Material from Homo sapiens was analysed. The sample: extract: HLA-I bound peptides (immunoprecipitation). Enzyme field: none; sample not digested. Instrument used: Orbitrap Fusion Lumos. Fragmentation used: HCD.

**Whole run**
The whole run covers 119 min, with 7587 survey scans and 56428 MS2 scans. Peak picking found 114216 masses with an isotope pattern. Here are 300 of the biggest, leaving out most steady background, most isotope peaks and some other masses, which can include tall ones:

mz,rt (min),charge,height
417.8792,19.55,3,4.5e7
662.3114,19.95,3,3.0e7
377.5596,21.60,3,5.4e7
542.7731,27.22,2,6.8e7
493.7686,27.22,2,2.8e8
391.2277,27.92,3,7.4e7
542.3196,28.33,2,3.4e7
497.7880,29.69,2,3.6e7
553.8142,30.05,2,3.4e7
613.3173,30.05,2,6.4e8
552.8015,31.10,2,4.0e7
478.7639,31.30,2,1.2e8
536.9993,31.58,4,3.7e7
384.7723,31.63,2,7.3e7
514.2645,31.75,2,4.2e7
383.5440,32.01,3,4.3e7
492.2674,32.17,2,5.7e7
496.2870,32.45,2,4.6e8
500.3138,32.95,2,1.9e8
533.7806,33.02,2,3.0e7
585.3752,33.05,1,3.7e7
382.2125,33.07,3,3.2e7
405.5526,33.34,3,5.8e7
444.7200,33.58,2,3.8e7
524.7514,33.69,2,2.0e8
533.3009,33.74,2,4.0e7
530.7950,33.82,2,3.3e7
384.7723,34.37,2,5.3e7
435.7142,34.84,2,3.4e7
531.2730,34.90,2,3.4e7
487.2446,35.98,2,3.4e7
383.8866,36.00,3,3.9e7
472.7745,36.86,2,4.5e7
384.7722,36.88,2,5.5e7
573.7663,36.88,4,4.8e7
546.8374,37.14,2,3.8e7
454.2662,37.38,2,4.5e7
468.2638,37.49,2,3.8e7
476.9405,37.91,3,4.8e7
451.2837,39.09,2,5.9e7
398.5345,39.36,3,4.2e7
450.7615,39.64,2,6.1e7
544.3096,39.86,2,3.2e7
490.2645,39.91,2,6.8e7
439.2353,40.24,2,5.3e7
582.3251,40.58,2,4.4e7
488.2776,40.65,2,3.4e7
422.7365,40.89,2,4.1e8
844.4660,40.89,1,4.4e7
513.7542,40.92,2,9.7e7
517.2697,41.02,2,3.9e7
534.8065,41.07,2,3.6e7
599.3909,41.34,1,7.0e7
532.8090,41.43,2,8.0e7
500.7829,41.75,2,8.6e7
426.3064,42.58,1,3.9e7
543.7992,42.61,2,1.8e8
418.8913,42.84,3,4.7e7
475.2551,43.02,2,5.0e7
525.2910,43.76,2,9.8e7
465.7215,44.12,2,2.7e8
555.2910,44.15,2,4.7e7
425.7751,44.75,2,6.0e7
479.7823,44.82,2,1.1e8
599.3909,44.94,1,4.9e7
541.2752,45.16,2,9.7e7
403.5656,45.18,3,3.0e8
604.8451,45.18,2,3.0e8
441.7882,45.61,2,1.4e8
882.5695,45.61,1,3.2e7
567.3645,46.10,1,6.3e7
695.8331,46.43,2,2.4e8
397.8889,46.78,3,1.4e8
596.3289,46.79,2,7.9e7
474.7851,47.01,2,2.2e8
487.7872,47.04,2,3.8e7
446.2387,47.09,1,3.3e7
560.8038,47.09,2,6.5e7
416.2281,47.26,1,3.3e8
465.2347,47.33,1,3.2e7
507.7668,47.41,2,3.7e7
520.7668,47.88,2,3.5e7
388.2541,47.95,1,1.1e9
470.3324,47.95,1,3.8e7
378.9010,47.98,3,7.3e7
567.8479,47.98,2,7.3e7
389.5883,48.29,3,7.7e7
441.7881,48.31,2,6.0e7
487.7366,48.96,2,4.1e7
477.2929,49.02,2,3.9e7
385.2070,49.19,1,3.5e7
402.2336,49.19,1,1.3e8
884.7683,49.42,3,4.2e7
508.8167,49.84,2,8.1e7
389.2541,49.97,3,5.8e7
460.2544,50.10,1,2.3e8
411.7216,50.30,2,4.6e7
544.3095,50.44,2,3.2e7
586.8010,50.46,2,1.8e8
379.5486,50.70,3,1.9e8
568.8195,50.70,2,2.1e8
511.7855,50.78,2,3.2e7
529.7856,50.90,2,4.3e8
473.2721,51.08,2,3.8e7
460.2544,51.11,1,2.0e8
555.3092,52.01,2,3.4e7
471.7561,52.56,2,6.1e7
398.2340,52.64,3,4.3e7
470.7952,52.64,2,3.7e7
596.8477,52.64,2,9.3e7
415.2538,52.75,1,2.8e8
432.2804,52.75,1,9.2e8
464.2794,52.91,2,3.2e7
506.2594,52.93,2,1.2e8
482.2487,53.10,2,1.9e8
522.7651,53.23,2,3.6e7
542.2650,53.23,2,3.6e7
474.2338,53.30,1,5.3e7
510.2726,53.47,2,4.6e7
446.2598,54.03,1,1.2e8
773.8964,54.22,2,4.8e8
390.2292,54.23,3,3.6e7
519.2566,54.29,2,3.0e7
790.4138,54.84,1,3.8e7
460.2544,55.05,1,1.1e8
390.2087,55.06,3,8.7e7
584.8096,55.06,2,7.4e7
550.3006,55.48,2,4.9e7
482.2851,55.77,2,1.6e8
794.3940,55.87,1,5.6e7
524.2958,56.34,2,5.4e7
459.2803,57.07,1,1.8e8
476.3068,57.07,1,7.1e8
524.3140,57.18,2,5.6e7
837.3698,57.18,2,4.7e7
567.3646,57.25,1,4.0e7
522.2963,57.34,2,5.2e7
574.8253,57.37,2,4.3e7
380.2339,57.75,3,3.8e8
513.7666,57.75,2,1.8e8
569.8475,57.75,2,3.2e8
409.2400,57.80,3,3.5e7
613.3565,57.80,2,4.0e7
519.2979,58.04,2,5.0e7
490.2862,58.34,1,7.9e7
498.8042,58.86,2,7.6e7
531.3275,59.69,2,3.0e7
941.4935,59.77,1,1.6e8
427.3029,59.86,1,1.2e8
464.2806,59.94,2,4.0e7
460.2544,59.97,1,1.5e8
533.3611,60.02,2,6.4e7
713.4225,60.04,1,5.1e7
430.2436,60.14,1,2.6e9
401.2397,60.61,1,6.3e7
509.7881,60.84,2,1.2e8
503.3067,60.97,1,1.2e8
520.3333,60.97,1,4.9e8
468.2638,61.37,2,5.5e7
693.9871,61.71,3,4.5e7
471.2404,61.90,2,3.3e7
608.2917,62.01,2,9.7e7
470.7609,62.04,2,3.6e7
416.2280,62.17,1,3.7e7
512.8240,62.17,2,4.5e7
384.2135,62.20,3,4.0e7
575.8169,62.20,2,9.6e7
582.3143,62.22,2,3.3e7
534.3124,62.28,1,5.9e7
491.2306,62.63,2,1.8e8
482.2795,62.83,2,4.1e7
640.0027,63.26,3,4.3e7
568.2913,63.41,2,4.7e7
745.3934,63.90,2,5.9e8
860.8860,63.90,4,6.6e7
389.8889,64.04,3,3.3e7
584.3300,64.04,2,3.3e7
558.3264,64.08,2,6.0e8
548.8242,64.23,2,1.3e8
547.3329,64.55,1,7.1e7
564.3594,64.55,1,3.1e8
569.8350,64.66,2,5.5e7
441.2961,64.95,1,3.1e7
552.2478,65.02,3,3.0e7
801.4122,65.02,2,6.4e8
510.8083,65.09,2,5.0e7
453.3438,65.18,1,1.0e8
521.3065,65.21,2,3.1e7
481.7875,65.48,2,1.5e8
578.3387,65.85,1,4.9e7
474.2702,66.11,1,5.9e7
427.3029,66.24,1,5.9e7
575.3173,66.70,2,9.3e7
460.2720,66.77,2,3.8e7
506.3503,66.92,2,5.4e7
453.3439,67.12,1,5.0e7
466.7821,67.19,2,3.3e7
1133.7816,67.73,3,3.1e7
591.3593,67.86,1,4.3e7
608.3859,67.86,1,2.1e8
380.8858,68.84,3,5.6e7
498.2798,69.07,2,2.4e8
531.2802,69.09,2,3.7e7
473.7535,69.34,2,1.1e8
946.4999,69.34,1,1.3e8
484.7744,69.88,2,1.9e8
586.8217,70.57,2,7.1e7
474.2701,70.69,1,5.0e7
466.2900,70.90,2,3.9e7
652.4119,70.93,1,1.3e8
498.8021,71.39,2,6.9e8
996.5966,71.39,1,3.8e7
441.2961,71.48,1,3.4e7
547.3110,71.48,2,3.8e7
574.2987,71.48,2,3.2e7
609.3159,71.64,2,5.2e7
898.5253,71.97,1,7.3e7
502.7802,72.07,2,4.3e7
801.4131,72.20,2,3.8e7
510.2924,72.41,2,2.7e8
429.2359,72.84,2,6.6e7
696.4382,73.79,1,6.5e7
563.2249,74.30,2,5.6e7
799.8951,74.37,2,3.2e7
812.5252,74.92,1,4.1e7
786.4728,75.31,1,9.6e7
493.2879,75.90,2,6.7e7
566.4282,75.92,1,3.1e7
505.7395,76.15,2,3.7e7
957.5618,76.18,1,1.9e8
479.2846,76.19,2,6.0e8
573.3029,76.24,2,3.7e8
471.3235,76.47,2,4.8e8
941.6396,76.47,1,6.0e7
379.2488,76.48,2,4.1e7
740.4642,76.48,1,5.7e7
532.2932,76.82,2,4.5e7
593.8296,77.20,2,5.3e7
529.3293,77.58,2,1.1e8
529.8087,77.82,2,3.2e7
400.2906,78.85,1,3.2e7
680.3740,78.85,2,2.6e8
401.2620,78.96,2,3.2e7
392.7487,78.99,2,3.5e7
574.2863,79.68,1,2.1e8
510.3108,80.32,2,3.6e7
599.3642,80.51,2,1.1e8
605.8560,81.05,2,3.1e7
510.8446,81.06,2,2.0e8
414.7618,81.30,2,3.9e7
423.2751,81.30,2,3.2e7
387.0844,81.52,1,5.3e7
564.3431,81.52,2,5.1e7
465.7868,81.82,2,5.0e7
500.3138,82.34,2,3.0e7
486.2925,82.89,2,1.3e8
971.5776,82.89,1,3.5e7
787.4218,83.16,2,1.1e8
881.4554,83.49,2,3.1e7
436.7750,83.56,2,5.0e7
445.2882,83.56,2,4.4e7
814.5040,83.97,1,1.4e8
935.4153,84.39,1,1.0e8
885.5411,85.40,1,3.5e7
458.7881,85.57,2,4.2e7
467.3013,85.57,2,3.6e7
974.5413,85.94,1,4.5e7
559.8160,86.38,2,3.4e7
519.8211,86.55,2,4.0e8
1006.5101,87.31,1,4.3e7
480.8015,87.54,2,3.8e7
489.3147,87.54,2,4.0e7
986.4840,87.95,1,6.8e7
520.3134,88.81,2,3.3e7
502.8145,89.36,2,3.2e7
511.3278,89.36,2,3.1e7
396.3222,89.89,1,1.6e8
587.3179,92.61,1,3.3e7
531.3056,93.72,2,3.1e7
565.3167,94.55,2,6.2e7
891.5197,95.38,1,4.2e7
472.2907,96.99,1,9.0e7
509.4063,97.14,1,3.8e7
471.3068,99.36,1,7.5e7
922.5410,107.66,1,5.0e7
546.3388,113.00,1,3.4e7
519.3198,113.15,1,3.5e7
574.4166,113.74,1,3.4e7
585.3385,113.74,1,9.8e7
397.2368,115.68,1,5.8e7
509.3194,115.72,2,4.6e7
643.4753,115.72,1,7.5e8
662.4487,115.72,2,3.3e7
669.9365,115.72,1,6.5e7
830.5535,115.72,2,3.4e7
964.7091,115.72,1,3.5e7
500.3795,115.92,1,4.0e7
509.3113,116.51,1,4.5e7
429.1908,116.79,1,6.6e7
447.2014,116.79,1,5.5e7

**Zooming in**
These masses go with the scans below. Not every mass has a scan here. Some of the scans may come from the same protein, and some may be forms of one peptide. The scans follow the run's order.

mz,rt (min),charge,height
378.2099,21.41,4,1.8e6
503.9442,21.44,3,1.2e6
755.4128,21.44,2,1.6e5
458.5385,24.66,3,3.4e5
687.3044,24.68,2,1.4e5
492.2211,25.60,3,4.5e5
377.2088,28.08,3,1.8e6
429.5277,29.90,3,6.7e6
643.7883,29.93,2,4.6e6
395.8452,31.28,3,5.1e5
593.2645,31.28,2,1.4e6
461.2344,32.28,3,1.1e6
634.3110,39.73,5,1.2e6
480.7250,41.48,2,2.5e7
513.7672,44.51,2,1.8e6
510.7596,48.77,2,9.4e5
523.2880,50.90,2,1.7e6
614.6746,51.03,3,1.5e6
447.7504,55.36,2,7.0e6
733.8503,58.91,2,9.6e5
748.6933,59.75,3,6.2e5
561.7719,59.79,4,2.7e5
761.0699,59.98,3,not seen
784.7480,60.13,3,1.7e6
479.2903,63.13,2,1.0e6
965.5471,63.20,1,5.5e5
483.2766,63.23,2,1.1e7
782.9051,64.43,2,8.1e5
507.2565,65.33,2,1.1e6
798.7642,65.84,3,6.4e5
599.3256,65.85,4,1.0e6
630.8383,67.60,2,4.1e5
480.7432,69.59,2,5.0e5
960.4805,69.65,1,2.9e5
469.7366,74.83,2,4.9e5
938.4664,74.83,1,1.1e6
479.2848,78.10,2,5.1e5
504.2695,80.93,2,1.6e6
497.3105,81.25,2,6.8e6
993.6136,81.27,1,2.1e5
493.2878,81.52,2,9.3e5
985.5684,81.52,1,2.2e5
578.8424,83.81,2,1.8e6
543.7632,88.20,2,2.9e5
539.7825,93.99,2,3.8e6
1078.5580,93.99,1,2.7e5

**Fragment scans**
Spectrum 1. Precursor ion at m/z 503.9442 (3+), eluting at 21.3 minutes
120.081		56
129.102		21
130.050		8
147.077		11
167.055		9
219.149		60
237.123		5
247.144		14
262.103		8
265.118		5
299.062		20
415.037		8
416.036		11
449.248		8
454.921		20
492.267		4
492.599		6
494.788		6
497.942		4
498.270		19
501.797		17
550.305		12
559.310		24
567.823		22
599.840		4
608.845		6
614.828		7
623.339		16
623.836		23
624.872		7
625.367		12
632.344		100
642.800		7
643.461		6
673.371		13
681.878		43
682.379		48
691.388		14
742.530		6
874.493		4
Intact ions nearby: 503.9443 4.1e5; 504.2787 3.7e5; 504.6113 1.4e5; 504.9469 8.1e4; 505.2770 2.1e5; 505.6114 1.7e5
Identified fragments: 147.08 y1+ +Q, 262.10 y2+ +D, 567.82 y9++, 632.34 y10++ +E, 681.88 y11++ +V, 454.92 y11+++, 247.14 b2+ +FV, 682.38 b11++, 130.05 y1-NH3+, 559.31 y9-NH3++, 623.34 y10-H2O++, 623.84 y10-NH3++, 673.37 b11-H2O++, 219.15 a2+, 497.94 precursor-H2O+++, 498.27 precursor-NH3+++, 120.08 imm(F)
First choice: FVEKRKANFKDQ (confidence 90%)
From: Enoyl-CoA hydratase, mitochondrial (ECHS1, P30084)

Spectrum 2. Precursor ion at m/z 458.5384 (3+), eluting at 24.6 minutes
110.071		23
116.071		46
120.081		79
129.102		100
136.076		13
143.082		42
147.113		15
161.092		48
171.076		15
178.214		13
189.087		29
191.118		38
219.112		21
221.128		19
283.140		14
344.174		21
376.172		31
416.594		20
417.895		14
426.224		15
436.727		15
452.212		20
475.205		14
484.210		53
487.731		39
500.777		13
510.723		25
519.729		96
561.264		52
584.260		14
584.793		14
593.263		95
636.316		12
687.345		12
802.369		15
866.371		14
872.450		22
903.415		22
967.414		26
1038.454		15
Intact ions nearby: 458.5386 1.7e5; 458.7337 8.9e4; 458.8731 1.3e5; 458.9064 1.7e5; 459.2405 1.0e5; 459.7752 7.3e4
Identified fragments: 636.32 y5+, 376.17 y6++ +D, 866.37 y7+ +D, 967.41 y8+ +T, 484.21 y8++, 1038.45 y9+ +A, 519.73 y9++, 593.26 y10++ +F, 189.09 b2+ +ST, 687.35 y6-CH4SO+, 344.17 y6-CH4SO++, 802.37 y7-CH4SO+, 903.42 y8-CH4SO+, 452.21 y8-CH4SO++, 475.21 y8-H2O++, 487.73 y9-CH4SO++, 510.72 y9-H2O++, 561.26 y10-CH4SO++, 584.26 y10-H2O++, 171.08 b2-H2O+, 161.09 a2+, 191.12 internal FA-CO, 219.11 internal FA, 120.08 imm(F)
First choice: STFATDDRKEGM(ox) (confidence 99%)
From: Enoyl-CoA hydratase, mitochondrial (ECHS1, P30084)

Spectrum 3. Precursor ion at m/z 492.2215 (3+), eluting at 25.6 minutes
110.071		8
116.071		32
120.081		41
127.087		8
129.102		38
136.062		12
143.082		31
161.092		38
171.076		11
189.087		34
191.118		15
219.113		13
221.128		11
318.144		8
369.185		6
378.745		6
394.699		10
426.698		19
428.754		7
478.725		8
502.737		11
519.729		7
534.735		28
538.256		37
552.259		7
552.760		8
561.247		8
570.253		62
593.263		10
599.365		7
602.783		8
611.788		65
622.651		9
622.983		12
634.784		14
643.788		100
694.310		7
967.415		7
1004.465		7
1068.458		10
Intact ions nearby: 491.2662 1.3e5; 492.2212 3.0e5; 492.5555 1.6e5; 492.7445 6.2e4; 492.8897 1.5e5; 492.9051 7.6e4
Compared with scan 2, this peptide measures about 101.05 Da heavier. The peaks in common include that scan's b2+. Moved by the same mass, divided by the ion's charge: that scan's y6++ to 426.70 (y7++ here), y7+ to 967.42 (y8+ here), y8+ to 1068.46 (y9+ here), y8++ to 534.74 (y9++ here), y9++ to 570.25 (y10++ here).
Identified fragments: 369.19 y6++, 426.70 y7++ +D, 967.42 y8+ +D, 1068.46 y9+ +T, 534.74 y9++, 570.25 y10++ +A, 643.79 y11++ +F, 694.31 y12++ +T, 189.09 b2+ +ST, 394.70 y7-CH4SO++, 1004.47 y9-CH4SO+, 502.74 y9-CH4SO++, 538.26 y10-CH4SO++, 561.25 y10-H2O++, 611.79 y11-CH4SO++, 634.78 y11-H2O++, 171.08 b2-H2O+, 318.14 b3-H2O+, 161.09 a2+, 191.12 internal FA-CO, 219.11 internal FA, 120.08 imm(F)
First choice: STFATDDRKEGM(ox)T (confidence 99%)
From: Enoyl-CoA hydratase, mitochondrial (ECHS1, P30084)

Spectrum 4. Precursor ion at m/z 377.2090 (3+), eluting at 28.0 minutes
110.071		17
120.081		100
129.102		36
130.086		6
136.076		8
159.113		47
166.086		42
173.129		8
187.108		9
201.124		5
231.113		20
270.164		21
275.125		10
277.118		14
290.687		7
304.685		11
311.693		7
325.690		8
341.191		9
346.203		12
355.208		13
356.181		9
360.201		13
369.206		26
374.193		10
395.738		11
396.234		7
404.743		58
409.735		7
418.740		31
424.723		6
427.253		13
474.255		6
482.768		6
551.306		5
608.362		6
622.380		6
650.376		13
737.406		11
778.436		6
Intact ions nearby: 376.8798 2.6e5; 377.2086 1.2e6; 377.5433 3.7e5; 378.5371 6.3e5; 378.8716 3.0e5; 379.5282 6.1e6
Identified fragments: 166.09 y1+ +F, 187.11 b2+ +SV, 608.36 b5+ +KRH, 304.69 b5++, 737.41 b6+ +E, 369.21 b6++, 418.74 b7++ +V, 482.77 b8++ +Q, 277.12 y2-NH3+, 360.20 b6-H2O++, 409.74 b7-H2O++, 474.26 b8-NH3++, 159.11 a2+, 551.31 internal KRHE, 110.07 imm(H), 120.08 imm(F)
First choice: SVKRHEVQF (confidence 99%)
From: Tectonic-3 (TCTN3, Q6NUS6)

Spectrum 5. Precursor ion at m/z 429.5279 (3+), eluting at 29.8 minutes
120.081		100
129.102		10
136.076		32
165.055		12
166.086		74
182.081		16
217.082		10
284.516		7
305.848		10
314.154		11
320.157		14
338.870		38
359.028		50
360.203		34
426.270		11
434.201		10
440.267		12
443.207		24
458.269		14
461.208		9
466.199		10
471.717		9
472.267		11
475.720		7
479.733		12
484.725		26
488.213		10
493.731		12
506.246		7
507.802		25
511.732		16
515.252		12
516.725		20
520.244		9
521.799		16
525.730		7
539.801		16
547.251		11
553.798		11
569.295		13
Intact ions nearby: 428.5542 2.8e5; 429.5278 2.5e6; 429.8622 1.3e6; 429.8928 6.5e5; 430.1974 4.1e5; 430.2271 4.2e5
Identified fragments: 166.09 y1+ +F, 217.08 b2+ +TD, 488.21 b4+ +DR, 525.73 b9++, 320.16 y3-H2O+, 466.20 b8-H2O++, 516.73 b9-H2O++, 120.08 imm(F)
First choice: TDDRKEGM(ox)TAF (confidence 90%)
From: Enoyl-CoA hydratase, mitochondrial (ECHS1, P30084)

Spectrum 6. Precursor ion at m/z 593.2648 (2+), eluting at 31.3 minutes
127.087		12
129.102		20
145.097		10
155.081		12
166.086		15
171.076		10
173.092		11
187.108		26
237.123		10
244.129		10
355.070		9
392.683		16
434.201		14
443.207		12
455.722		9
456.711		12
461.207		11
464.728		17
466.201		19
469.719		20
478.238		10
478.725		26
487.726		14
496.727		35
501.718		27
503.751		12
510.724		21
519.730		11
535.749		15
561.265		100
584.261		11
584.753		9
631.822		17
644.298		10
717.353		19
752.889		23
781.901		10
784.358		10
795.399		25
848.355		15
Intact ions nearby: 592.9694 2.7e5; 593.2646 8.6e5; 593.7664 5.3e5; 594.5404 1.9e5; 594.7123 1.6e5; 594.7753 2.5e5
Identified fragments: 166.09 y1+ +F, 237.12 y2+ +A, 478.24 y8++, 535.75 y9++ +D, 644.30 b5+, 848.36 b7+ +GM(ox), 510.72 b9++ +TA, 469.72 y8-NH3++, 503.75 y9-CH4SO++, 784.36 b7-CH4SO+, 466.20 b8-H2O++, 501.72 b9-H2O++, 561.27 precursor-CH4SO++, 584.26 precursor-H2O++, 584.75 precursor-NH3++
First choice: DDRKEGM(ox)TAF (confidence 99%)
From: Enoyl-CoA hydratase, mitochondrial (ECHS1, P30084)

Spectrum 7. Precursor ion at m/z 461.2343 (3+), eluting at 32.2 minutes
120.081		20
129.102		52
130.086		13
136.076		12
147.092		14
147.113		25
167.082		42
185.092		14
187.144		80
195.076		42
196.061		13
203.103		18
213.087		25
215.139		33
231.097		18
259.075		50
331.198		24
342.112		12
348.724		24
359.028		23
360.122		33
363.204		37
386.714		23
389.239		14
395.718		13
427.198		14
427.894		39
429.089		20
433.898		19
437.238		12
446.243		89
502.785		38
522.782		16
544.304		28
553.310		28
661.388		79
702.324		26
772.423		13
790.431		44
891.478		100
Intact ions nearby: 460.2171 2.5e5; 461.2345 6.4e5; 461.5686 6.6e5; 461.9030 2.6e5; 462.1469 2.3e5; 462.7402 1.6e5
Identified fragments: 147.11 y1+ +K, 389.24 y3+ +LE, 661.39 y6+ +GSK, 331.20 y6++, 790.43 y7+ +E, 395.72 y7++, 891.48 y8+ +T, 446.24 y8++, 502.79 y9++ +L, 553.31 y10++ +T, 129.10 y1-H2O+, 130.09 y1-NH3+, 772.42 y7-H2O+, 386.71 y7-H2O++, 437.24 y8-H2O++, 544.30 y10-H2O++, 213.09 b2-CH4SO+, 259.08 b2-H2O+, 360.12 b3-H2O+, 187.14 internal TL-CO, 203.10 internal TE-CO, 215.14 internal TL, 231.10 internal TE
First choice: EM(ox)TLTEGSKLEK (confidence 99%)
From: Enoyl-CoA hydratase, mitochondrial (ECHS1, P30084)

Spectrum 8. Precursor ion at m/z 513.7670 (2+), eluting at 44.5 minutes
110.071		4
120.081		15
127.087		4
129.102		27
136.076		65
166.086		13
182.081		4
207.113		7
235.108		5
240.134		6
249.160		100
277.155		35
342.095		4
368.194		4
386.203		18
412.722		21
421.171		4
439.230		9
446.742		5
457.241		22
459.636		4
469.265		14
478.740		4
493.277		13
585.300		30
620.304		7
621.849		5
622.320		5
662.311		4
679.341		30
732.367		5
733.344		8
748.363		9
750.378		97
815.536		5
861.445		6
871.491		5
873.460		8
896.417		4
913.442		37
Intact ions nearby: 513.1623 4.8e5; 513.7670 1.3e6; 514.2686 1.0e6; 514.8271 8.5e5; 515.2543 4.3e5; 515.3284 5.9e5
Identified fragments: 166.09 y1+ +F, 493.28 y4+ +KAQ, 622.32 y5+ +E, 679.34 y6+ +G, 750.38 y7+ +A, 913.44 y8+ +Y, 277.16 b2+ +IY, 861.45 b8+, 662.31 y6-NH3+, 732.37 y7-H2O+, 896.42 y8-NH3+, 249.16 a2+, 207.11 internal YA-CO, 235.11 internal YA, 386.20 internal AGEK, 421.17 internal YAGE, 457.24 internal EKAQ, 120.08 imm(F), 136.08 imm(Y)
First choice: IYAGEKAQF (confidence 99%)
From: Enoyl-CoA hydratase, mitochondrial (ECHS1, P30084)

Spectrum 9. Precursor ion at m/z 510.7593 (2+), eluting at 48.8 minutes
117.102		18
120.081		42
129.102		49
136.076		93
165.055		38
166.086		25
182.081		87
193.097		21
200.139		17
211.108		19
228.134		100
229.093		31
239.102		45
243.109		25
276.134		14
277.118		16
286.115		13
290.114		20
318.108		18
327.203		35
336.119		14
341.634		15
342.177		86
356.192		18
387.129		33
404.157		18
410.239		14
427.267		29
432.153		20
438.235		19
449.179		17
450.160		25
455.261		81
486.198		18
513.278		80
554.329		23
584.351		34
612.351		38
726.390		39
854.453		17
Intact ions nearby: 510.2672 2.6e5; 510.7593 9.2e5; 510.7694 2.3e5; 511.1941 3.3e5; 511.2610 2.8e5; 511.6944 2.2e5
Identified fragments: 182.08 y1+ +Y, 239.10 y2+ +G, 228.13 b2+ +VQ, 342.18 b3+ +N, 455.26 b4+ +L, 554.33 b5+ +V, 336.12 y3-NH3+, 449.18 y4-H2O+, 450.16 y4-NH3+, 211.11 b2-NH3+, 438.24 b4-NH3+, 200.14 a2+, 427.27 a4+, 229.09 internal NN, 243.11 internal QN, 286.12 internal NNG, 327.20 internal NLV, 356.19 internal QNL, 136.08 imm(Y)
First choice: VQNLVNNGY (confidence 99%)
From: Phosphatidylcholine-sterol acyltransferase (LCAT, P04180)

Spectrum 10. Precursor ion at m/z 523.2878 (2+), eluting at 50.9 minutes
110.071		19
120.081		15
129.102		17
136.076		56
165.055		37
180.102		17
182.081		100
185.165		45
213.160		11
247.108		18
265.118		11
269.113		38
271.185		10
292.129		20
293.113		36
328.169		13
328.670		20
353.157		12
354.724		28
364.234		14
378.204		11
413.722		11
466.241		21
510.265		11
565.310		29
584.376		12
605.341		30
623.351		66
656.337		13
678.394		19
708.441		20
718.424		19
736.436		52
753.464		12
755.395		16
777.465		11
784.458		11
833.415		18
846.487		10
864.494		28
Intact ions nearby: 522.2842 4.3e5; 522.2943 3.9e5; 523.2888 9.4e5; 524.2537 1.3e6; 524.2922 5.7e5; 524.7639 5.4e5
Identified fragments: 182.08 y1+ +Y, 269.11 y2+ +S, 833.42 y7+, 213.16 b2+ +VI, 565.31 b5+ +SQH, 678.39 b6+ +L, 777.47 b7+ +V, 864.49 b8+ +S, 846.49 b8-H2O+, 185.17 a2+, 353.16 internal SQH, 466.24 internal ISQH, 110.07 imm(H), 136.08 imm(Y)
First choice: VISQHLVSY (confidence 95%)
From: Nucleoprotein TPR (TPR, P12270)

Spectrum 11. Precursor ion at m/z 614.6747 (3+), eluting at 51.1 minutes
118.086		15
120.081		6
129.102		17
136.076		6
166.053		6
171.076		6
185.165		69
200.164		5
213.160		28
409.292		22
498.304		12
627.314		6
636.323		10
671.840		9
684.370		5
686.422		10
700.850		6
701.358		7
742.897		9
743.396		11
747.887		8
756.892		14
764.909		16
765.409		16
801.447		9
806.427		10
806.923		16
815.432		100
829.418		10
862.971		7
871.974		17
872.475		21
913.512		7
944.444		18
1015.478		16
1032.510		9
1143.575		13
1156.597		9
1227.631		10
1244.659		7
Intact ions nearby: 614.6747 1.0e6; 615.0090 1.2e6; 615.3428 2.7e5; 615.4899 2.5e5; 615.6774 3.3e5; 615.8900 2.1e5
Identified fragments: 118.09 y1+ +V, 686.42 y7+, 801.45 y8+ +D, 764.91 y15++, 815.43 y16++ +T, 871.97 y17++ +L, 213.16 b2+ +VL, 913.51 b9+, 1156.60 b11+ +QD, 1227.63 b12+ +A, 806.43 b16++, 862.97 b17++ +L, 806.92 y16-NH3++, 185.17 a2+, 765.41 y15++ isotope, 872.48 y17++ isotope
First choice: VLTGDRISAQDAKQAGLV (confidence 99%)
From: Enoyl-CoA hydratase, mitochondrial (ECHS1, P30084)

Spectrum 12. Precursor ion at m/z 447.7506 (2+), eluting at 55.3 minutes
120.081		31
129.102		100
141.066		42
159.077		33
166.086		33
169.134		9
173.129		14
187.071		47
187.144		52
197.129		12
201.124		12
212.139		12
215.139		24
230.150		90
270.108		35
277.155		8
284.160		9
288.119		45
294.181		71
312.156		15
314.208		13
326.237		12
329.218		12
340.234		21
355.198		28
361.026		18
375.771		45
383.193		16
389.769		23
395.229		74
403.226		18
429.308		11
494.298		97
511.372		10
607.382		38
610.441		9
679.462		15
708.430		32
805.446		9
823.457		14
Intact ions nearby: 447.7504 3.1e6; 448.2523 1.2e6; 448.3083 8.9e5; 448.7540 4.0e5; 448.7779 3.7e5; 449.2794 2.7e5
Identified fragments: 166.09 y1+ +F, 294.18 y2+ +K, 395.23 y3+ +T, 494.30 y4+ +V, 607.38 y5+ +L, 708.43 y6+ +T, 823.46 y7+ +D, 187.07 b2+ +AD, 288.12 b3+ +T, 277.16 y2-NH3+, 805.45 y7-H2O+, 403.23 y7-H2O++, 270.11 b3-H2O+, 383.19 b4-H2O+, 159.08 a2+, 173.13 internal VT-CO, 187.14 internal TL-CO, 197.13 internal TL-H2O, 201.12 internal VT, 212.14 internal TK-H2O, 215.14 internal TL, 230.15 internal TK, 314.21 internal TLV, 329.22 internal VTK, 120.08 imm(F)
First choice: ADTLVTKF (confidence 99%)
From: Palmitoyl-protein thioesterase ABHD10, mitochondrial (ABHD10, Q9NUJ1)

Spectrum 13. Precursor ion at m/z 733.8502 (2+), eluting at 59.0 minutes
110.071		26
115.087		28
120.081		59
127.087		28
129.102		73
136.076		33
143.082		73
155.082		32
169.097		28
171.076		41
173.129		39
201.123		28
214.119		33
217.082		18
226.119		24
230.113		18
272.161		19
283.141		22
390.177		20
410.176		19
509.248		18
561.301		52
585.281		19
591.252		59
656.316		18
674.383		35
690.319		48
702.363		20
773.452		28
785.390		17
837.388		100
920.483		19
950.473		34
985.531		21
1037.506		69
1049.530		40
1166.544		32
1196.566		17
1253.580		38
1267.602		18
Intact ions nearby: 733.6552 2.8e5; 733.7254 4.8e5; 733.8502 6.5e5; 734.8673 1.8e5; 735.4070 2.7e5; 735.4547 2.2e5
Identified fragments: 390.18 y3+ +HAY, 591.25 y5+ +SN, 690.32 y6+ +V, 837.39 y7+ +F, 950.47 y8+ +L, 1037.51 y9+ +S, 1166.54 y10+ +E, 1253.58 y11+ +S, 143.08 b2+ +AA, 214.12 b3+ +A, 283.14 b4-H2O+, 1196.57 b12-H2O+, 1267.60 b13-H2O+, 115.09 a2+, 173.13 internal SL-CO, 201.12 internal SL, 217.08 internal SE, 230.11 internal AAS, 410.18 internal SNHA, 110.07 imm(H), 120.08 imm(F), 136.08 imm(Y)
First choice: AAASESLFVSNHAY (confidence 99%)
From: Fructose-bisphosphate aldolase A (ALDOA, P04075)

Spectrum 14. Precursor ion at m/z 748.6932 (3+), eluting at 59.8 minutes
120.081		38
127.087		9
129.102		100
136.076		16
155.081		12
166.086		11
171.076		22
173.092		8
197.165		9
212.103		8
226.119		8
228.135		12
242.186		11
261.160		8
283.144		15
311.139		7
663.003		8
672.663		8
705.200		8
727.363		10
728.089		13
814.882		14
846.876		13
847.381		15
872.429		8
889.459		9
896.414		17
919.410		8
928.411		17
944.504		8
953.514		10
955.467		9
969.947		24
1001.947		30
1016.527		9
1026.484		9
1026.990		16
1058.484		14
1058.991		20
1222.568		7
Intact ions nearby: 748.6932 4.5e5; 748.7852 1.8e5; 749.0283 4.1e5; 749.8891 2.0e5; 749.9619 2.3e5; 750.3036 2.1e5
Identified fragments: 166.09 y1+ +F, 955.47 y8+, 846.88 y15++, 928.41 y16++ +Y, 1001.95 y17++ +F, 1058.48 y18++ +L, 242.19 b2+ +KL, 1222.57 y11-CH4SO+, 814.88 y15-CH4SO++, 896.41 y16-CH4SO++, 919.41 y16-H2O++, 969.95 y17-CH4SO++, 1026.48 y18-CH4SO++, 727.36 precursor-CH4SO+++, 120.08 imm(F), 136.08 imm(Y), 847.38 y15++ isotope, 1026.99 y18-CH4SO++ isotope, 1058.99 y18++ isotope
First choice: KLFYSTFATDDRKEGM(ox)TAF (confidence 90%)
From: Enoyl-CoA hydratase, mitochondrial (ECHS1, P30084)

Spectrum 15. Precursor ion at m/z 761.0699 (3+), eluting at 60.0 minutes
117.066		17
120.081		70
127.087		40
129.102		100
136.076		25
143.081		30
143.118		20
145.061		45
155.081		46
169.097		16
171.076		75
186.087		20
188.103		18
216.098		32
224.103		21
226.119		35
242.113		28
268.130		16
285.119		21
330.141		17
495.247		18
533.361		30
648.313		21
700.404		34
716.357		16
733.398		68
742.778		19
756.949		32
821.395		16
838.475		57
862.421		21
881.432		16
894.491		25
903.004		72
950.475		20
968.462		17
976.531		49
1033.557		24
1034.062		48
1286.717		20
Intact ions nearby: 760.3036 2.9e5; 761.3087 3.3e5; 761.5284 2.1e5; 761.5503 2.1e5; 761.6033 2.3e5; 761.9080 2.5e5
Identified fragments: 1286.72 y12+, 700.40 y13++ +I, 756.95 y14++ +I, 838.48 y15++ +Y, 903.00 y16++ +E, 976.53 y17++ +F, 1033.56 y18++ +N, 145.06 b2+ +SG, 216.10 b3+ +A, 330.14 b4+ +N, 894.49 y16-NH3++, 117.07 a2+, 188.10 a3+, 186.09 internal AN, 120.08 imm(F), 136.08 imm(Y), 1034.06 y18++ isotope
First choice: SGANFEYIIAEKRGKNNTVGL (confidence 90%)
From: Enoyl-CoA hydratase, mitochondrial (ECHS1, P30084)

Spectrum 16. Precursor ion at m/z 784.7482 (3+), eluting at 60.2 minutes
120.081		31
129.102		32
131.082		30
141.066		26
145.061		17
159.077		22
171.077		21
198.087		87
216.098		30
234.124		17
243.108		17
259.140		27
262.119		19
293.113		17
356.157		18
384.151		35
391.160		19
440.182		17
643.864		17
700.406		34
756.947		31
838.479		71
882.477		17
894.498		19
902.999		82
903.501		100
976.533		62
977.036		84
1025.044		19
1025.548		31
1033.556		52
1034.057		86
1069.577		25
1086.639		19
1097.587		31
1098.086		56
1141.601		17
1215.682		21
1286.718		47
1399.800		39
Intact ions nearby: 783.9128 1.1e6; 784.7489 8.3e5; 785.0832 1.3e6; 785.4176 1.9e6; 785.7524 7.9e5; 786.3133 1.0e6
Compared with scan 15, this peptide measures about 71.03 Da heavier. The peaks in common include that scan's y12+, y13++, y14++, y15++, y16++, y17++ and y18++. Shifted by that mass: scan 15's b2+ to 216.10 (b3+ here).
Identified fragments: 1086.64 y10+, 1215.68 y11+ +E, 1286.72 y12+ +A, 643.86 y12++, 1399.80 y13+ +I, 700.41 y13++, 756.95 y14++ +I, 838.48 y15++ +Y, 903.00 y16++ +E, 976.53 y17++ +F, 1033.56 y18++ +N, 1097.59 y20++ +GA, 159.08 b2+ +AS, 216.10 b3+ +G, 1025.04 y18-NH3++, 141.07 b2-H2O+, 198.09 b3-H2O+, 384.15 b5-NH3+, 131.08 a2+, 145.06 internal SG, 234.12 internal NF-CO, 243.11 internal GAN, 262.12 internal NF, 293.11 internal EY, 391.16 internal NFE, 440.18 internal FEY, 120.08 imm(F), 903.50 y16++ isotope, 977.04 y17++ isotope, 1025.55 y18-NH3++ isotope, 1034.06 y18++ isotope, 1098.09 y20++ isotope
First choice: ASGANFEYIIAEKRGKNNTVGL (confidence 99%)
From: Enoyl-CoA hydratase, mitochondrial (ECHS1, P30084)

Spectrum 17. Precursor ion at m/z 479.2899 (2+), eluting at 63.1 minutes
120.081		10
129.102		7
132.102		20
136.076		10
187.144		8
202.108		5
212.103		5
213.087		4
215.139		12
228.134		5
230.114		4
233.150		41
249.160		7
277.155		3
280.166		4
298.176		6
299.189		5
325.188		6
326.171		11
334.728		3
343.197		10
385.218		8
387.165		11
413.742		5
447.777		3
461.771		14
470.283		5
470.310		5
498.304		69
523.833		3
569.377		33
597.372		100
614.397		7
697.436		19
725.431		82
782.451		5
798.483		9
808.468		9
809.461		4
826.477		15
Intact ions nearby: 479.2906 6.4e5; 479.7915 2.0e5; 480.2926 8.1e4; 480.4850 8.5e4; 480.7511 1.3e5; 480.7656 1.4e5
Identified fragments: 132.10 y1+ +L, 233.15 y2+ +T, 385.22 b3+ +RDL, 498.30 b4+ +L, 597.37 b5+ +V, 299.19 b5++, 725.43 b6+ +Q, 826.48 b7+ +T, 413.74 b7++, 215.14 y2-H2O+, 343.20 y3-H2O+, 808.47 b7-H2O+, 470.31 a4+, 569.38 a5+, 697.44 a6+, 798.48 a7+, 470.28 precursor-H2O++, 212.10 internal QT-H2O, 228.13 internal VQ, 230.11 internal QT
First choice: RDLLVQTL (confidence 98%)
From: Centrosomal protein 43 (CEP43, O95684)

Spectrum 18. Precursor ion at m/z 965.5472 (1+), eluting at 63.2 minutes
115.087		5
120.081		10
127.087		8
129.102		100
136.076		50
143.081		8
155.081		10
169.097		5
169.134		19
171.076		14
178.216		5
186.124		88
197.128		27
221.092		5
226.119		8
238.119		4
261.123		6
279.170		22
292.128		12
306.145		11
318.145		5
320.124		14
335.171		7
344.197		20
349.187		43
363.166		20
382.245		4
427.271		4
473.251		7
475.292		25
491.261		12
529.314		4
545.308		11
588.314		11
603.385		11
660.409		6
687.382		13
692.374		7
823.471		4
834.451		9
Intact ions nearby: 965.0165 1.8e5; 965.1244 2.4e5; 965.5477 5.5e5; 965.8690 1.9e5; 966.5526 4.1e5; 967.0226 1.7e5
Identified fragments: 279.17 y2+ +FL, 475.29 y4+ +PV, 603.39 y5+ +K, 660.41 y6+ +G, 823.47 y7+ +Y, 143.08 b2+ +AA, 306.15 b3+ +Y, 363.17 b4+ +G, 491.26 b5+ +K, 588.31 b6+ +P, 687.38 b7+ +V, 834.45 b8+ +F, 473.25 b5-H2O+, 115.09 a2+, 335.17 a4+, 292.13 internal AYG, 344.20 internal PVF, 349.19 internal YGK, 382.25 internal GKPV, 120.08 imm(F), 136.08 imm(Y)
First choice: AAYGKPVFL (confidence 99%)
From: Phosphatidylcholine-sterol acyltransferase (LCAT, P04180)

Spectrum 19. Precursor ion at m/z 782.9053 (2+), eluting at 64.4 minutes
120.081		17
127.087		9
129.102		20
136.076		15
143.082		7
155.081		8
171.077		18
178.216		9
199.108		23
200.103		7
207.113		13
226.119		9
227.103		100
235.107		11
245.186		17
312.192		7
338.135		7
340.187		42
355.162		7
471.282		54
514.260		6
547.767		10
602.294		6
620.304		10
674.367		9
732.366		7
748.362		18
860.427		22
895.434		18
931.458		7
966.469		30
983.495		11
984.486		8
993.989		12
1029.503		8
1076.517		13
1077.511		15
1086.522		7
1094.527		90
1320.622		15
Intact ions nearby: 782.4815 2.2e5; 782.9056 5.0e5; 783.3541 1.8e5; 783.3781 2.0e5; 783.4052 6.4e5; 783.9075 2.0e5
Identified fragments: 245.19 y2+ +IL, 471.28 y4+ +PE, 235.11 b2+ +YA, 620.30 b6+, 748.36 b7+ +Q, 895.43 b8+ +F, 966.47 b9+ +A, 1094.53 b10+ +Q, 547.77 b10++, 1320.62 b12+ +PE, 602.29 b6-H2O+, 1076.52 b10-H2O+, 207.11 a2+, 199.11 internal PE-CO, 200.10 internal AQ, 226.12 internal QP, 227.10 internal PE, 340.19 internal PEI, 355.16 internal QPE, 120.08 imm(F), 136.08 imm(Y), 1077.51 b10-H2O+ isotope
First choice: YAGEKAQFAQPEIL (confidence 99%)
From: Enoyl-CoA hydratase, mitochondrial (ECHS1, P30084)

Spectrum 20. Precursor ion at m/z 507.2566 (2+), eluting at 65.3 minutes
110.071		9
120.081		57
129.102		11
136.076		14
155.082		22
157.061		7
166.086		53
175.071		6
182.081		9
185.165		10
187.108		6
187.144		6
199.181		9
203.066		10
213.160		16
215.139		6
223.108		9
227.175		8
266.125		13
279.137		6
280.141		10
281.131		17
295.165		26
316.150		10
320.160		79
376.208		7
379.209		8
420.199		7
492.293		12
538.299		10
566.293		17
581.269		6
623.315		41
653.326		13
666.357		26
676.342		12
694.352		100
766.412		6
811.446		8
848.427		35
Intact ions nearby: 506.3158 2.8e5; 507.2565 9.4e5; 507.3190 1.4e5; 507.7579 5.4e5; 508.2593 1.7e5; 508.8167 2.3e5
Identified fragments: 166.09 y1+ +F, 223.11 y2+ +G, 320.16 y3+ +P, 811.45 y8+, 203.07 b2+ +SD, 316.15 b3+ +L, 566.29 b5+ +LH, 623.32 b6+ +G, 694.35 b7+ +A, 848.43 b9+ +PG, 676.34 b7-H2O+, 175.07 a2+, 538.30 a5+, 666.36 a7+, 155.08 internal PG, 199.18 internal LL-CO, 227.18 internal LL, 266.13 internal HGA, 379.21 internal LHGA, 110.07 imm(H), 120.08 imm(F)
First choice: SDLLHGAPGF (confidence 99%)
From: Signal-induced proliferation-associated protein 1 (SIPA1, Q96FS4)

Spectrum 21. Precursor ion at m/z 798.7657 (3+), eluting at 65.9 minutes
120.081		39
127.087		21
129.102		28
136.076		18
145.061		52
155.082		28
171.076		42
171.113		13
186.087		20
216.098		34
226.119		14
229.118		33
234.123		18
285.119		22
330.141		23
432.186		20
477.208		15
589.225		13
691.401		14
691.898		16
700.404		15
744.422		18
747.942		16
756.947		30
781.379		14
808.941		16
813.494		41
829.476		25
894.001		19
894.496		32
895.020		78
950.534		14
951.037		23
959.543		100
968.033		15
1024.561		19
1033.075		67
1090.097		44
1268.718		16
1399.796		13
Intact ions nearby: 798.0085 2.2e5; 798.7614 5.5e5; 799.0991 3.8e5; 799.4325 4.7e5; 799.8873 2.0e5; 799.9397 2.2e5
Relative to scan 15, this peptide measures about 113.09 Da heavier. Shared peaks include scan 15's b2+, b3+ and b4+. Moved by the same mass, divided by the ion's charge: that scan's y12+ to 1399.80 (y13+ here), y13++ to 756.95 (y14++ here), y14++ to 813.49 (y15++ here), y15++ to 895.02 (y16++ here), y16++ to 959.54 (y17++ here).
Identified fragments: 1399.80 y13+, 700.40 y13++, 756.95 y14++ +I, 813.49 y15++ +I, 895.02 y16++ +Y, 959.54 y17++ +E, 1033.08 y18++ +F, 1090.10 y19++ +N, 145.06 b2+ +SG, 216.10 b3+ +A, 330.14 b4+ +N, 477.21 b5+ +F, 691.40 y13-H2O++, 747.94 y14-H2O++, 950.53 y17-H2O++, 951.04 y17-NH3++, 1024.56 y18-NH3++, 589.23 b6-NH3+, 171.11 internal GL, 186.09 internal AN, 120.08 imm(F), 136.08 imm(Y), 691.90 y13-H2O++ isotope
First choice: SGANFEYIIAEKRGKNNTVGLI (confidence 90%)
From: Enoyl-CoA hydratase, mitochondrial (ECHS1, P30084)

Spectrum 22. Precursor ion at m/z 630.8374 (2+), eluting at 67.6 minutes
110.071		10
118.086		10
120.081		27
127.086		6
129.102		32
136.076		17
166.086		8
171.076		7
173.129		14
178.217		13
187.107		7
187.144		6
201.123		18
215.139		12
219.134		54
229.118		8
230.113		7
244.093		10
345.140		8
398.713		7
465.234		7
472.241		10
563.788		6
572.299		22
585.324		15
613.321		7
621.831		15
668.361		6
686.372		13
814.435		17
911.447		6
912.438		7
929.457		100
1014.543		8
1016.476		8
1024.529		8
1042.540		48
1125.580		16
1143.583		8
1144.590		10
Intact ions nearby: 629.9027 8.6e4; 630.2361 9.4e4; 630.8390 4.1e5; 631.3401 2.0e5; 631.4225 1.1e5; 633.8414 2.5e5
Identified fragments: 118.09 y1+ +V, 219.13 y2+ +T, 472.24 b4+, 585.32 b5+ +L, 686.37 b6+ +T, 814.44 b7+ +Q, 929.46 b8+ +D, 465.23 b8++, 1042.54 b9+ +L, 1143.58 b10+ +T, 572.30 b10++, 201.12 y2-H2O+, 668.36 b6-H2O+, 398.71 b7-H2O++, 911.45 b8-H2O+, 912.44 b8-NH3+, 1024.53 b9-H2O+, 1125.58 b10-H2O+, 563.79 b10-NH3++, 1014.54 a9+, 621.83 precursor-H2O++, 187.14 internal LT-CO, 215.14 internal LT, 229.12 internal LD, 230.11 internal TQ, 244.09 internal QD, 345.14 internal TQD, 1144.59 b10+ isotope
First choice: KLDDLTQDLTV (confidence 99%)
From: Centrosomal protein 43 (CEP43, O95684)

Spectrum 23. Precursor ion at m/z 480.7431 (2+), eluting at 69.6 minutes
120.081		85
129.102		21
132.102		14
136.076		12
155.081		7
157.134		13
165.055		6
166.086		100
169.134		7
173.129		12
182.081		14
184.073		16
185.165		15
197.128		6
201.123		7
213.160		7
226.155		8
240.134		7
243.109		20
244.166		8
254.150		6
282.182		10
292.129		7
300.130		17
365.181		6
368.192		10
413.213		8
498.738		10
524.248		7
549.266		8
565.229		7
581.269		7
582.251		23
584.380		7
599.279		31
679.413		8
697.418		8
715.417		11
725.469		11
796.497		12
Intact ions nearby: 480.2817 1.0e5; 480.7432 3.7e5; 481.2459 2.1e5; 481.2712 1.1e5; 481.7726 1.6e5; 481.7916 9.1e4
Identified fragments: 166.09 y1+ +F, 243.11 b2+ +NQ, 300.13 b3+ +G, 413.21 b4+ +L, 599.28 b6+ +EG, 524.25 b5-H2O+, 581.27 b6-H2O+, 582.25 b6-NH3+, 155.08 internal GP, 169.13 internal PV-CO, 197.13 internal PV, 254.15 internal GPV, 120.08 imm(F)
First choice: NQGLEGPVF (confidence 99%)
From: Protein ERGIC-53 (LMAN1, P49257)

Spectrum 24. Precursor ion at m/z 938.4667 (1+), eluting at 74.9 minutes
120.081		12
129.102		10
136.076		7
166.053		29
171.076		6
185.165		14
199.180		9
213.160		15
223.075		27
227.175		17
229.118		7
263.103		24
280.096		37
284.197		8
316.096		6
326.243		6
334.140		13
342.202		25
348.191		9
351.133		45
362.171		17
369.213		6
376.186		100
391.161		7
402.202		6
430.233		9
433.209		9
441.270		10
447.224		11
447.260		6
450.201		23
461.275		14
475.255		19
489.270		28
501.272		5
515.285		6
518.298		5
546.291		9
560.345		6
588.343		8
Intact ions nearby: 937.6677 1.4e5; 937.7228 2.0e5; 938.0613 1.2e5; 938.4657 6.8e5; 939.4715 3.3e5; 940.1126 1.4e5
Identified fragments: 166.05 y1+ +M(ox), 223.08 y2+ +G, 280.10 y3+ +G, 351.13 y4+ +A, 450.20 y5+ +V, 263.10 b2+ +FD, 376.19 b3+ +I, 489.27 b4+ +L, 588.34 b5+ +V, 348.19 a3+, 461.28 a4+, 560.35 a5+, 185.17 internal LV-CO, 199.18 internal IL-CO, 213.16 internal LV, 227.18 internal IL, 229.12 internal DI, 284.20 internal LVA, 326.24 internal ILV, 342.20 internal DIL, 441.27 internal DILV, 120.08 imm(F)
First choice: FDILVAGGM(ox) (confidence 99%)
From: eIF5-mimic protein 2 (BZW1, Q7L1Q6)

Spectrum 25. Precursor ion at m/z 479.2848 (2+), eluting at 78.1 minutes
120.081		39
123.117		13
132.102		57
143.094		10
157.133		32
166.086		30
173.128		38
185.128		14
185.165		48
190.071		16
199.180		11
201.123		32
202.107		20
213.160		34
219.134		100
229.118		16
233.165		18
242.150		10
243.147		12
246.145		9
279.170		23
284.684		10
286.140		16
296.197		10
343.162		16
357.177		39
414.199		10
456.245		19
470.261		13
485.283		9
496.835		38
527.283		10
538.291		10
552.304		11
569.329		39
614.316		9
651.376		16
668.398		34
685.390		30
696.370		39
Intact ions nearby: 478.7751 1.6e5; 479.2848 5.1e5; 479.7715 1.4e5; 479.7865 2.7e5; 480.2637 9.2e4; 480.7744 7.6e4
Identified fragments: nothing assigned
First choice: unknown

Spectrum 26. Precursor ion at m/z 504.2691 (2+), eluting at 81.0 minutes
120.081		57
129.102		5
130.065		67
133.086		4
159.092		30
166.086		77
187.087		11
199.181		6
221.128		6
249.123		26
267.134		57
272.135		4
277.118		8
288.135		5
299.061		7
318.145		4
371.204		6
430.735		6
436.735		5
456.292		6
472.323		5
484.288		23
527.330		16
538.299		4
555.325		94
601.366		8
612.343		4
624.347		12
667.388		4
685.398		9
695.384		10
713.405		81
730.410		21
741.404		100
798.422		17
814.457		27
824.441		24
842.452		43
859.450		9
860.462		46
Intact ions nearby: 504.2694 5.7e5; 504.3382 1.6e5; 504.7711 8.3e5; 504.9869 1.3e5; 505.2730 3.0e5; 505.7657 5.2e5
Identified fragments: 166.09 y1+ +F, 267.13 y2+ +T, 272.14 b2+ +RD, 371.20 b3+ +V, 484.29 b4+ +L, 555.33 b5+ +A, 741.40 b6+ +W, 842.45 b7+ +T, 249.12 y2-H2O+, 538.30 b5-NH3+, 824.44 b7-H2O+, 456.29 a4+, 527.33 a5+, 713.41 a6+, 814.46 a7+, 288.14 internal WT, 120.08 imm(F), 159.09 imm(W)
First choice: RDVLAWTF (confidence 99%)
From: Signal-induced proliferation-associated protein 1 (SIPA1, Q96FS4)

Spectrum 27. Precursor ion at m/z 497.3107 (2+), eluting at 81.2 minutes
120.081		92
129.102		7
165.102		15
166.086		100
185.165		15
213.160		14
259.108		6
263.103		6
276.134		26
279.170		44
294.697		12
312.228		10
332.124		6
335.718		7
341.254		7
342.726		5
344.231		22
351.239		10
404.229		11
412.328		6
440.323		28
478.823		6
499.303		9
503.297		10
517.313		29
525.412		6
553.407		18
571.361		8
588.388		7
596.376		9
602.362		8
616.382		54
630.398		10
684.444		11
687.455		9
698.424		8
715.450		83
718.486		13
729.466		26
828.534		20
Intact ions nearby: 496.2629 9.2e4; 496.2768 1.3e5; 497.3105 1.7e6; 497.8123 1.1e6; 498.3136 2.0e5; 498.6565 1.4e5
Identified fragments: 166.09 y1+ +F, 279.17 y2+ +L, 718.49 y6+, 276.13 b2+ +FQ, 404.23 b3+ +K, 517.31 b4+ +I, 616.38 b5+ +V, 715.45 b6+ +V, 828.53 b7+ +L, 259.11 b2-NH3+, 499.30 b4-H2O+, 698.42 b6-NH3+, 588.39 a5+, 687.46 a6+, 185.17 internal IV-CO, 213.16 internal IV, 312.23 internal IVV, 341.25 internal KIV, 440.32 internal KIVV, 120.08 imm(F)
First choice: FQKIVVLF (confidence 99%)
From: eIF5-mimic protein 2 (BZW1, Q7L1Q6) (or a close relative)

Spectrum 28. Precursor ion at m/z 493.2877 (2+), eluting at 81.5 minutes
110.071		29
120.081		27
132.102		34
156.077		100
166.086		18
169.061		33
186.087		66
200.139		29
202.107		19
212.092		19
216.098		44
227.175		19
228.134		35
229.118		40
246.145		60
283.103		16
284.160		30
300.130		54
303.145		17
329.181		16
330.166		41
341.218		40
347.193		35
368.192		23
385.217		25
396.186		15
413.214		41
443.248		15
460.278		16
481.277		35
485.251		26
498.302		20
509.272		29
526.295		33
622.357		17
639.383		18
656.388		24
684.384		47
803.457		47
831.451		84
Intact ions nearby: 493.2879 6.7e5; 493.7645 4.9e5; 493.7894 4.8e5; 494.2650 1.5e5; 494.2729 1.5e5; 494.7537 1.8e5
Identified fragments: 132.10 y1+ +L, 246.15 y2+ +N, 347.19 y3+ +T, 460.28 y4+ +L, 186.09 b2+ +GQ, 300.13 b3+ +N, 413.21 b4+ +L, 526.30 b5+ +L, 639.38 b6+ +L, 228.13 y2-H2O+, 229.12 y2-NH3+, 329.18 y3-H2O+, 330.17 y3-NH3+, 443.25 y4-NH3+, 169.06 b2-NH3+, 283.10 b3-NH3+, 396.19 b4-NH3+, 509.27 b5-NH3+, 622.36 b6-NH3+, 385.22 a4+, 498.30 a5+, 216.10 internal TN, 227.18 internal LL, 341.22 internal NLL
First choice: GQNLLLTNL (confidence 99%)
From: Nucleoprotein TPR (TPR, P12270)

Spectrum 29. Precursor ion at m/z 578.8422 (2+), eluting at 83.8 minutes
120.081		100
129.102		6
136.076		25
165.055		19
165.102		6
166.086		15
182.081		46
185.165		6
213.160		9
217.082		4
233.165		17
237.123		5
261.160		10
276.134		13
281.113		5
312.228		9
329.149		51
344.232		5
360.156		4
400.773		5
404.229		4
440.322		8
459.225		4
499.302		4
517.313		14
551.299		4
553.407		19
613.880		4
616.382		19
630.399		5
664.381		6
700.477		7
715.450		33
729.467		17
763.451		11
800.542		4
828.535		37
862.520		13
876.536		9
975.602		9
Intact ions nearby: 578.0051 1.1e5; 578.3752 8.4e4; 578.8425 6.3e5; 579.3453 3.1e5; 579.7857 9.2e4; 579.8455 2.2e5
Against scan 27, this peptide measures about 163.06 Da heavier. Recurring here: scan 27's b2+, b3+, b4+, b5+, b6+ and b7+. Shifted by that mass: scan 27's y1+ to 329.15 (y2+ here).
Identified fragments: 182.08 y1+ +Y, 329.15 y2+ +F, 276.13 b2+ +FQ, 404.23 b3+ +K, 517.31 b4+ +I, 616.38 b5+ +V, 715.45 b6+ +V, 828.54 b7+ +L, 975.60 b8+ +F, 499.30 b4-H2O+, 800.54 a7+, 185.17 internal IV-CO, 213.16 internal IV, 233.17 internal LF-CO, 261.16 internal LF, 312.23 internal IVV, 440.32 internal KIVV, 120.08 imm(F), 136.08 imm(Y)
First choice: FQKIVVLFY (confidence 99%)
From: eIF5-mimic protein 2 (BZW1, Q7L1Q6) (or a close relative)

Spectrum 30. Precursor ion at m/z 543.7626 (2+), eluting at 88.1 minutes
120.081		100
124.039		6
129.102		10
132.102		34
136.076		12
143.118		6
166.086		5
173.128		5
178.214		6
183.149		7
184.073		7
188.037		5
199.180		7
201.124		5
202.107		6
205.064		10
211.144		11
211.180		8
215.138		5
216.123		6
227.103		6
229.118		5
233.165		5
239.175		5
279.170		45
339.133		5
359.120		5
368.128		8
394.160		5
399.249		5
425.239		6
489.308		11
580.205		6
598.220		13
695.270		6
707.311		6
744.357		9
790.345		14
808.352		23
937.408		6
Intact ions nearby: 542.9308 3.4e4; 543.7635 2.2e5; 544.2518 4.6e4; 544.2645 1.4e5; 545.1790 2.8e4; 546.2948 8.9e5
Identified fragments: 132.10 y1+ +L, 279.17 y2+ +F, 489.31 y4+ +PL, 205.06 b2+ +GM(ox), 368.13 b3+ +Y, 598.22 b5+ +ET, 695.27 b6+ +P, 808.35 b7+ +L, 580.21 b5-H2O+, 744.36 b7-CH4SO+, 790.35 b7-H2O+, 937.41 b8-H2O+, 183.15 internal PL-CO, 211.14 internal PL, 394.16 internal YET, 120.08 imm(F), 136.08 imm(Y)
First choice: GM(ox)YETPLFL (confidence 99%)
From: Nucleoprotein TPR (TPR, P12270)

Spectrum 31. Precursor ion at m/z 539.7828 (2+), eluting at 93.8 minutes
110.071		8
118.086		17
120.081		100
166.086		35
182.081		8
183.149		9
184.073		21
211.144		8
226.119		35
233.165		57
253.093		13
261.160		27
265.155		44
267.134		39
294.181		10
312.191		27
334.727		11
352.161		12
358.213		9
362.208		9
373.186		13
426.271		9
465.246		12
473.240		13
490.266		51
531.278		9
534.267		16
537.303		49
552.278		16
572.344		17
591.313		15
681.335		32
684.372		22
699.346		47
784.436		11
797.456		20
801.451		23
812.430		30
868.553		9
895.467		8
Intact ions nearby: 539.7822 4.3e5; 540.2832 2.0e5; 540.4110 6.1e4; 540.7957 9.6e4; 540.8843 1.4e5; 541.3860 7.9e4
Identified fragments: 166.09 y1+ +F, 267.13 y2+ +T, 253.09 b2+ +HD, 352.16 b3+ +V, 465.25 b4+ +L, 552.28 b5+ +S, 699.35 b6+ +F, 812.43 b7+ +L, 362.21 y3-H2O+, 534.27 b5-H2O+, 681.34 b6-H2O+, 895.47 b8-H2O+, 784.44 a7+, 233.17 internal FL-CO, 261.16 internal FL, 110.07 imm(H), 120.08 imm(F)
First choice: HDVLSFLTF (confidence 99%)
From: Protein ERGIC-53 (LMAN1, P49257) (or a close relative)

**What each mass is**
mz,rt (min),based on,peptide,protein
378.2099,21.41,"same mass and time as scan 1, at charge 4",FVEKRKANFKDQ,ECHS1
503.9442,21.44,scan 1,FVEKRKANFKDQ,ECHS1
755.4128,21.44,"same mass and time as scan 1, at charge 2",FVEKRKANFKDQ,ECHS1
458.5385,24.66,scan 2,STFATDDRKEGM(ox),ECHS1
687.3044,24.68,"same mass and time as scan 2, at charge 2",STFATDDRKEGM(ox),ECHS1
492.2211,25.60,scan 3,STFATDDRKEGM(ox)T,ECHS1
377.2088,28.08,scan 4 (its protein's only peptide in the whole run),SVKRHEVQF,TCTN3 (rests on one peptide)
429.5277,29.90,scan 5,TDDRKEGM(ox)TAF,ECHS1
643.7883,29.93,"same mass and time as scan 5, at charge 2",TDDRKEGM(ox)TAF,ECHS1
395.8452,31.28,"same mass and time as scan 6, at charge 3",DDRKEGM(ox)TAF,ECHS1
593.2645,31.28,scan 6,DDRKEGM(ox)TAF,ECHS1
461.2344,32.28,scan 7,EM(ox)TLTEGSKLEK,ECHS1
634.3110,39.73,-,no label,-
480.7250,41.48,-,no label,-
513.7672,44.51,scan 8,IYAGEKAQF,ECHS1
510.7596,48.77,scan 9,VQNLVNNGY,LCAT
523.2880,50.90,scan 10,VISQHLVSY,TPR
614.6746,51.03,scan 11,VLTGDRISAQDAKQAGLV,ECHS1
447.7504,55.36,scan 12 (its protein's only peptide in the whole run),ADTLVTKF,ABHD10 (rests on one peptide)
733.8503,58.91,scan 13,AAASESLFVSNHAY,ALDOA
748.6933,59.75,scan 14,KLFYSTFATDDRKEGM(ox)TAF,ECHS1
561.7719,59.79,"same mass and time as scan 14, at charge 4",KLFYSTFATDDRKEGM(ox)TAF,ECHS1
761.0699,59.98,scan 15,SGANFEYIIAEKRGKNNTVGL,ECHS1
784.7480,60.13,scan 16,ASGANFEYIIAEKRGKNNTVGL,ECHS1
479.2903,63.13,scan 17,RDLLVQTL,CEP43
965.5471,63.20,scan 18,AAYGKPVFL,LCAT
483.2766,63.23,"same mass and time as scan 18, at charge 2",AAYGKPVFL,LCAT
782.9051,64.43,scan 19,YAGEKAQFAQPEIL,ECHS1
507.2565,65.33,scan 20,SDLLHGAPGF,SIPA1
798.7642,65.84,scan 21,SGANFEYIIAEKRGKNNTVGLI,ECHS1
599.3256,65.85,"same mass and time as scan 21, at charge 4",SGANFEYIIAEKRGKNNTVGLI,ECHS1
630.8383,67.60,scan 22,KLDDLTQDLTV,CEP43
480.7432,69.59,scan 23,NQGLEGPVF,LMAN1
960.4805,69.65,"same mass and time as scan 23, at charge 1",NQGLEGPVF,LMAN1
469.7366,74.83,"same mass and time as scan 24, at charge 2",FDILVAGGM(ox),BZW1
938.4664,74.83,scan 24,FDILVAGGM(ox),BZW1
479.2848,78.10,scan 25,no label,-
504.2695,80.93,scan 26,RDVLAWTF,SIPA1
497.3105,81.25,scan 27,FQKIVVLF,BZW1 (or a close relative)
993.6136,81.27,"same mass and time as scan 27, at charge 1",FQKIVVLF,BZW1 (or a close relative)
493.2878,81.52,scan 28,GQNLLLTNL,TPR
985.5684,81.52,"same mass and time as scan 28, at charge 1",GQNLLLTNL,TPR
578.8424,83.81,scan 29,FQKIVVLFY,BZW1 (or a close relative)
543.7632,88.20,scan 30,GM(ox)YETPLFL,TPR
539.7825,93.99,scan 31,HDVLSFLTF,LMAN1 (or a close relative)
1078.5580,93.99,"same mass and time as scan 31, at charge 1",HDVLSFLTF,LMAN1 (or a close relative)

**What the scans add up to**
- Scans 1, 2, 3, 5, 6, 7, 8, 11, 14, 15, 16, 19 and 21: 13 peptides of Enoyl-CoA hydratase, mitochondrial (ECHS1, P30084). These scans cover residues 28-50, 152-166, 192-209 and 249-290 of its 290 residues.
- Scans 9 and 18: 2 peptides of Phosphatidylcholine-sterol acyltransferase (LCAT, P04180). These scans cover residues 149-157 and 193-201 of its 440 residues.
- Scans 10, 28 and 30: 3 peptides of Nucleoprotein TPR (TPR, P12270). These scans cover residues 532-540, 811-819 and 2192-2200 of its 2363 residues.
- Scans 17 and 22: 2 peptides of Centrosomal protein 43 (CEP43, O95684). These scans cover residues 17-24 and 375-385 of its 399 residues.
- Scans 20 and 26: 2 peptides of Signal-induced proliferation-associated protein 1 (SIPA1, Q96FS4). These scans cover residues 156-165 and 635-642 of its 1042 residues.
- Scans 23 and 31: 2 peptides of Protein ERGIC-53 (LMAN1, P49257). These scans cover residues 130-138 and 257-265 of its 510 residues. 1 of the peptides could also come from a close relative.
- Scans 24, 27 and 29: 3 peptides of eIF5-mimic protein 2 (BZW1, Q7L1Q6). These scans cover residues 71-79 and 359-367 of its 419 residues. 2 of the peptides could also come from a close relative.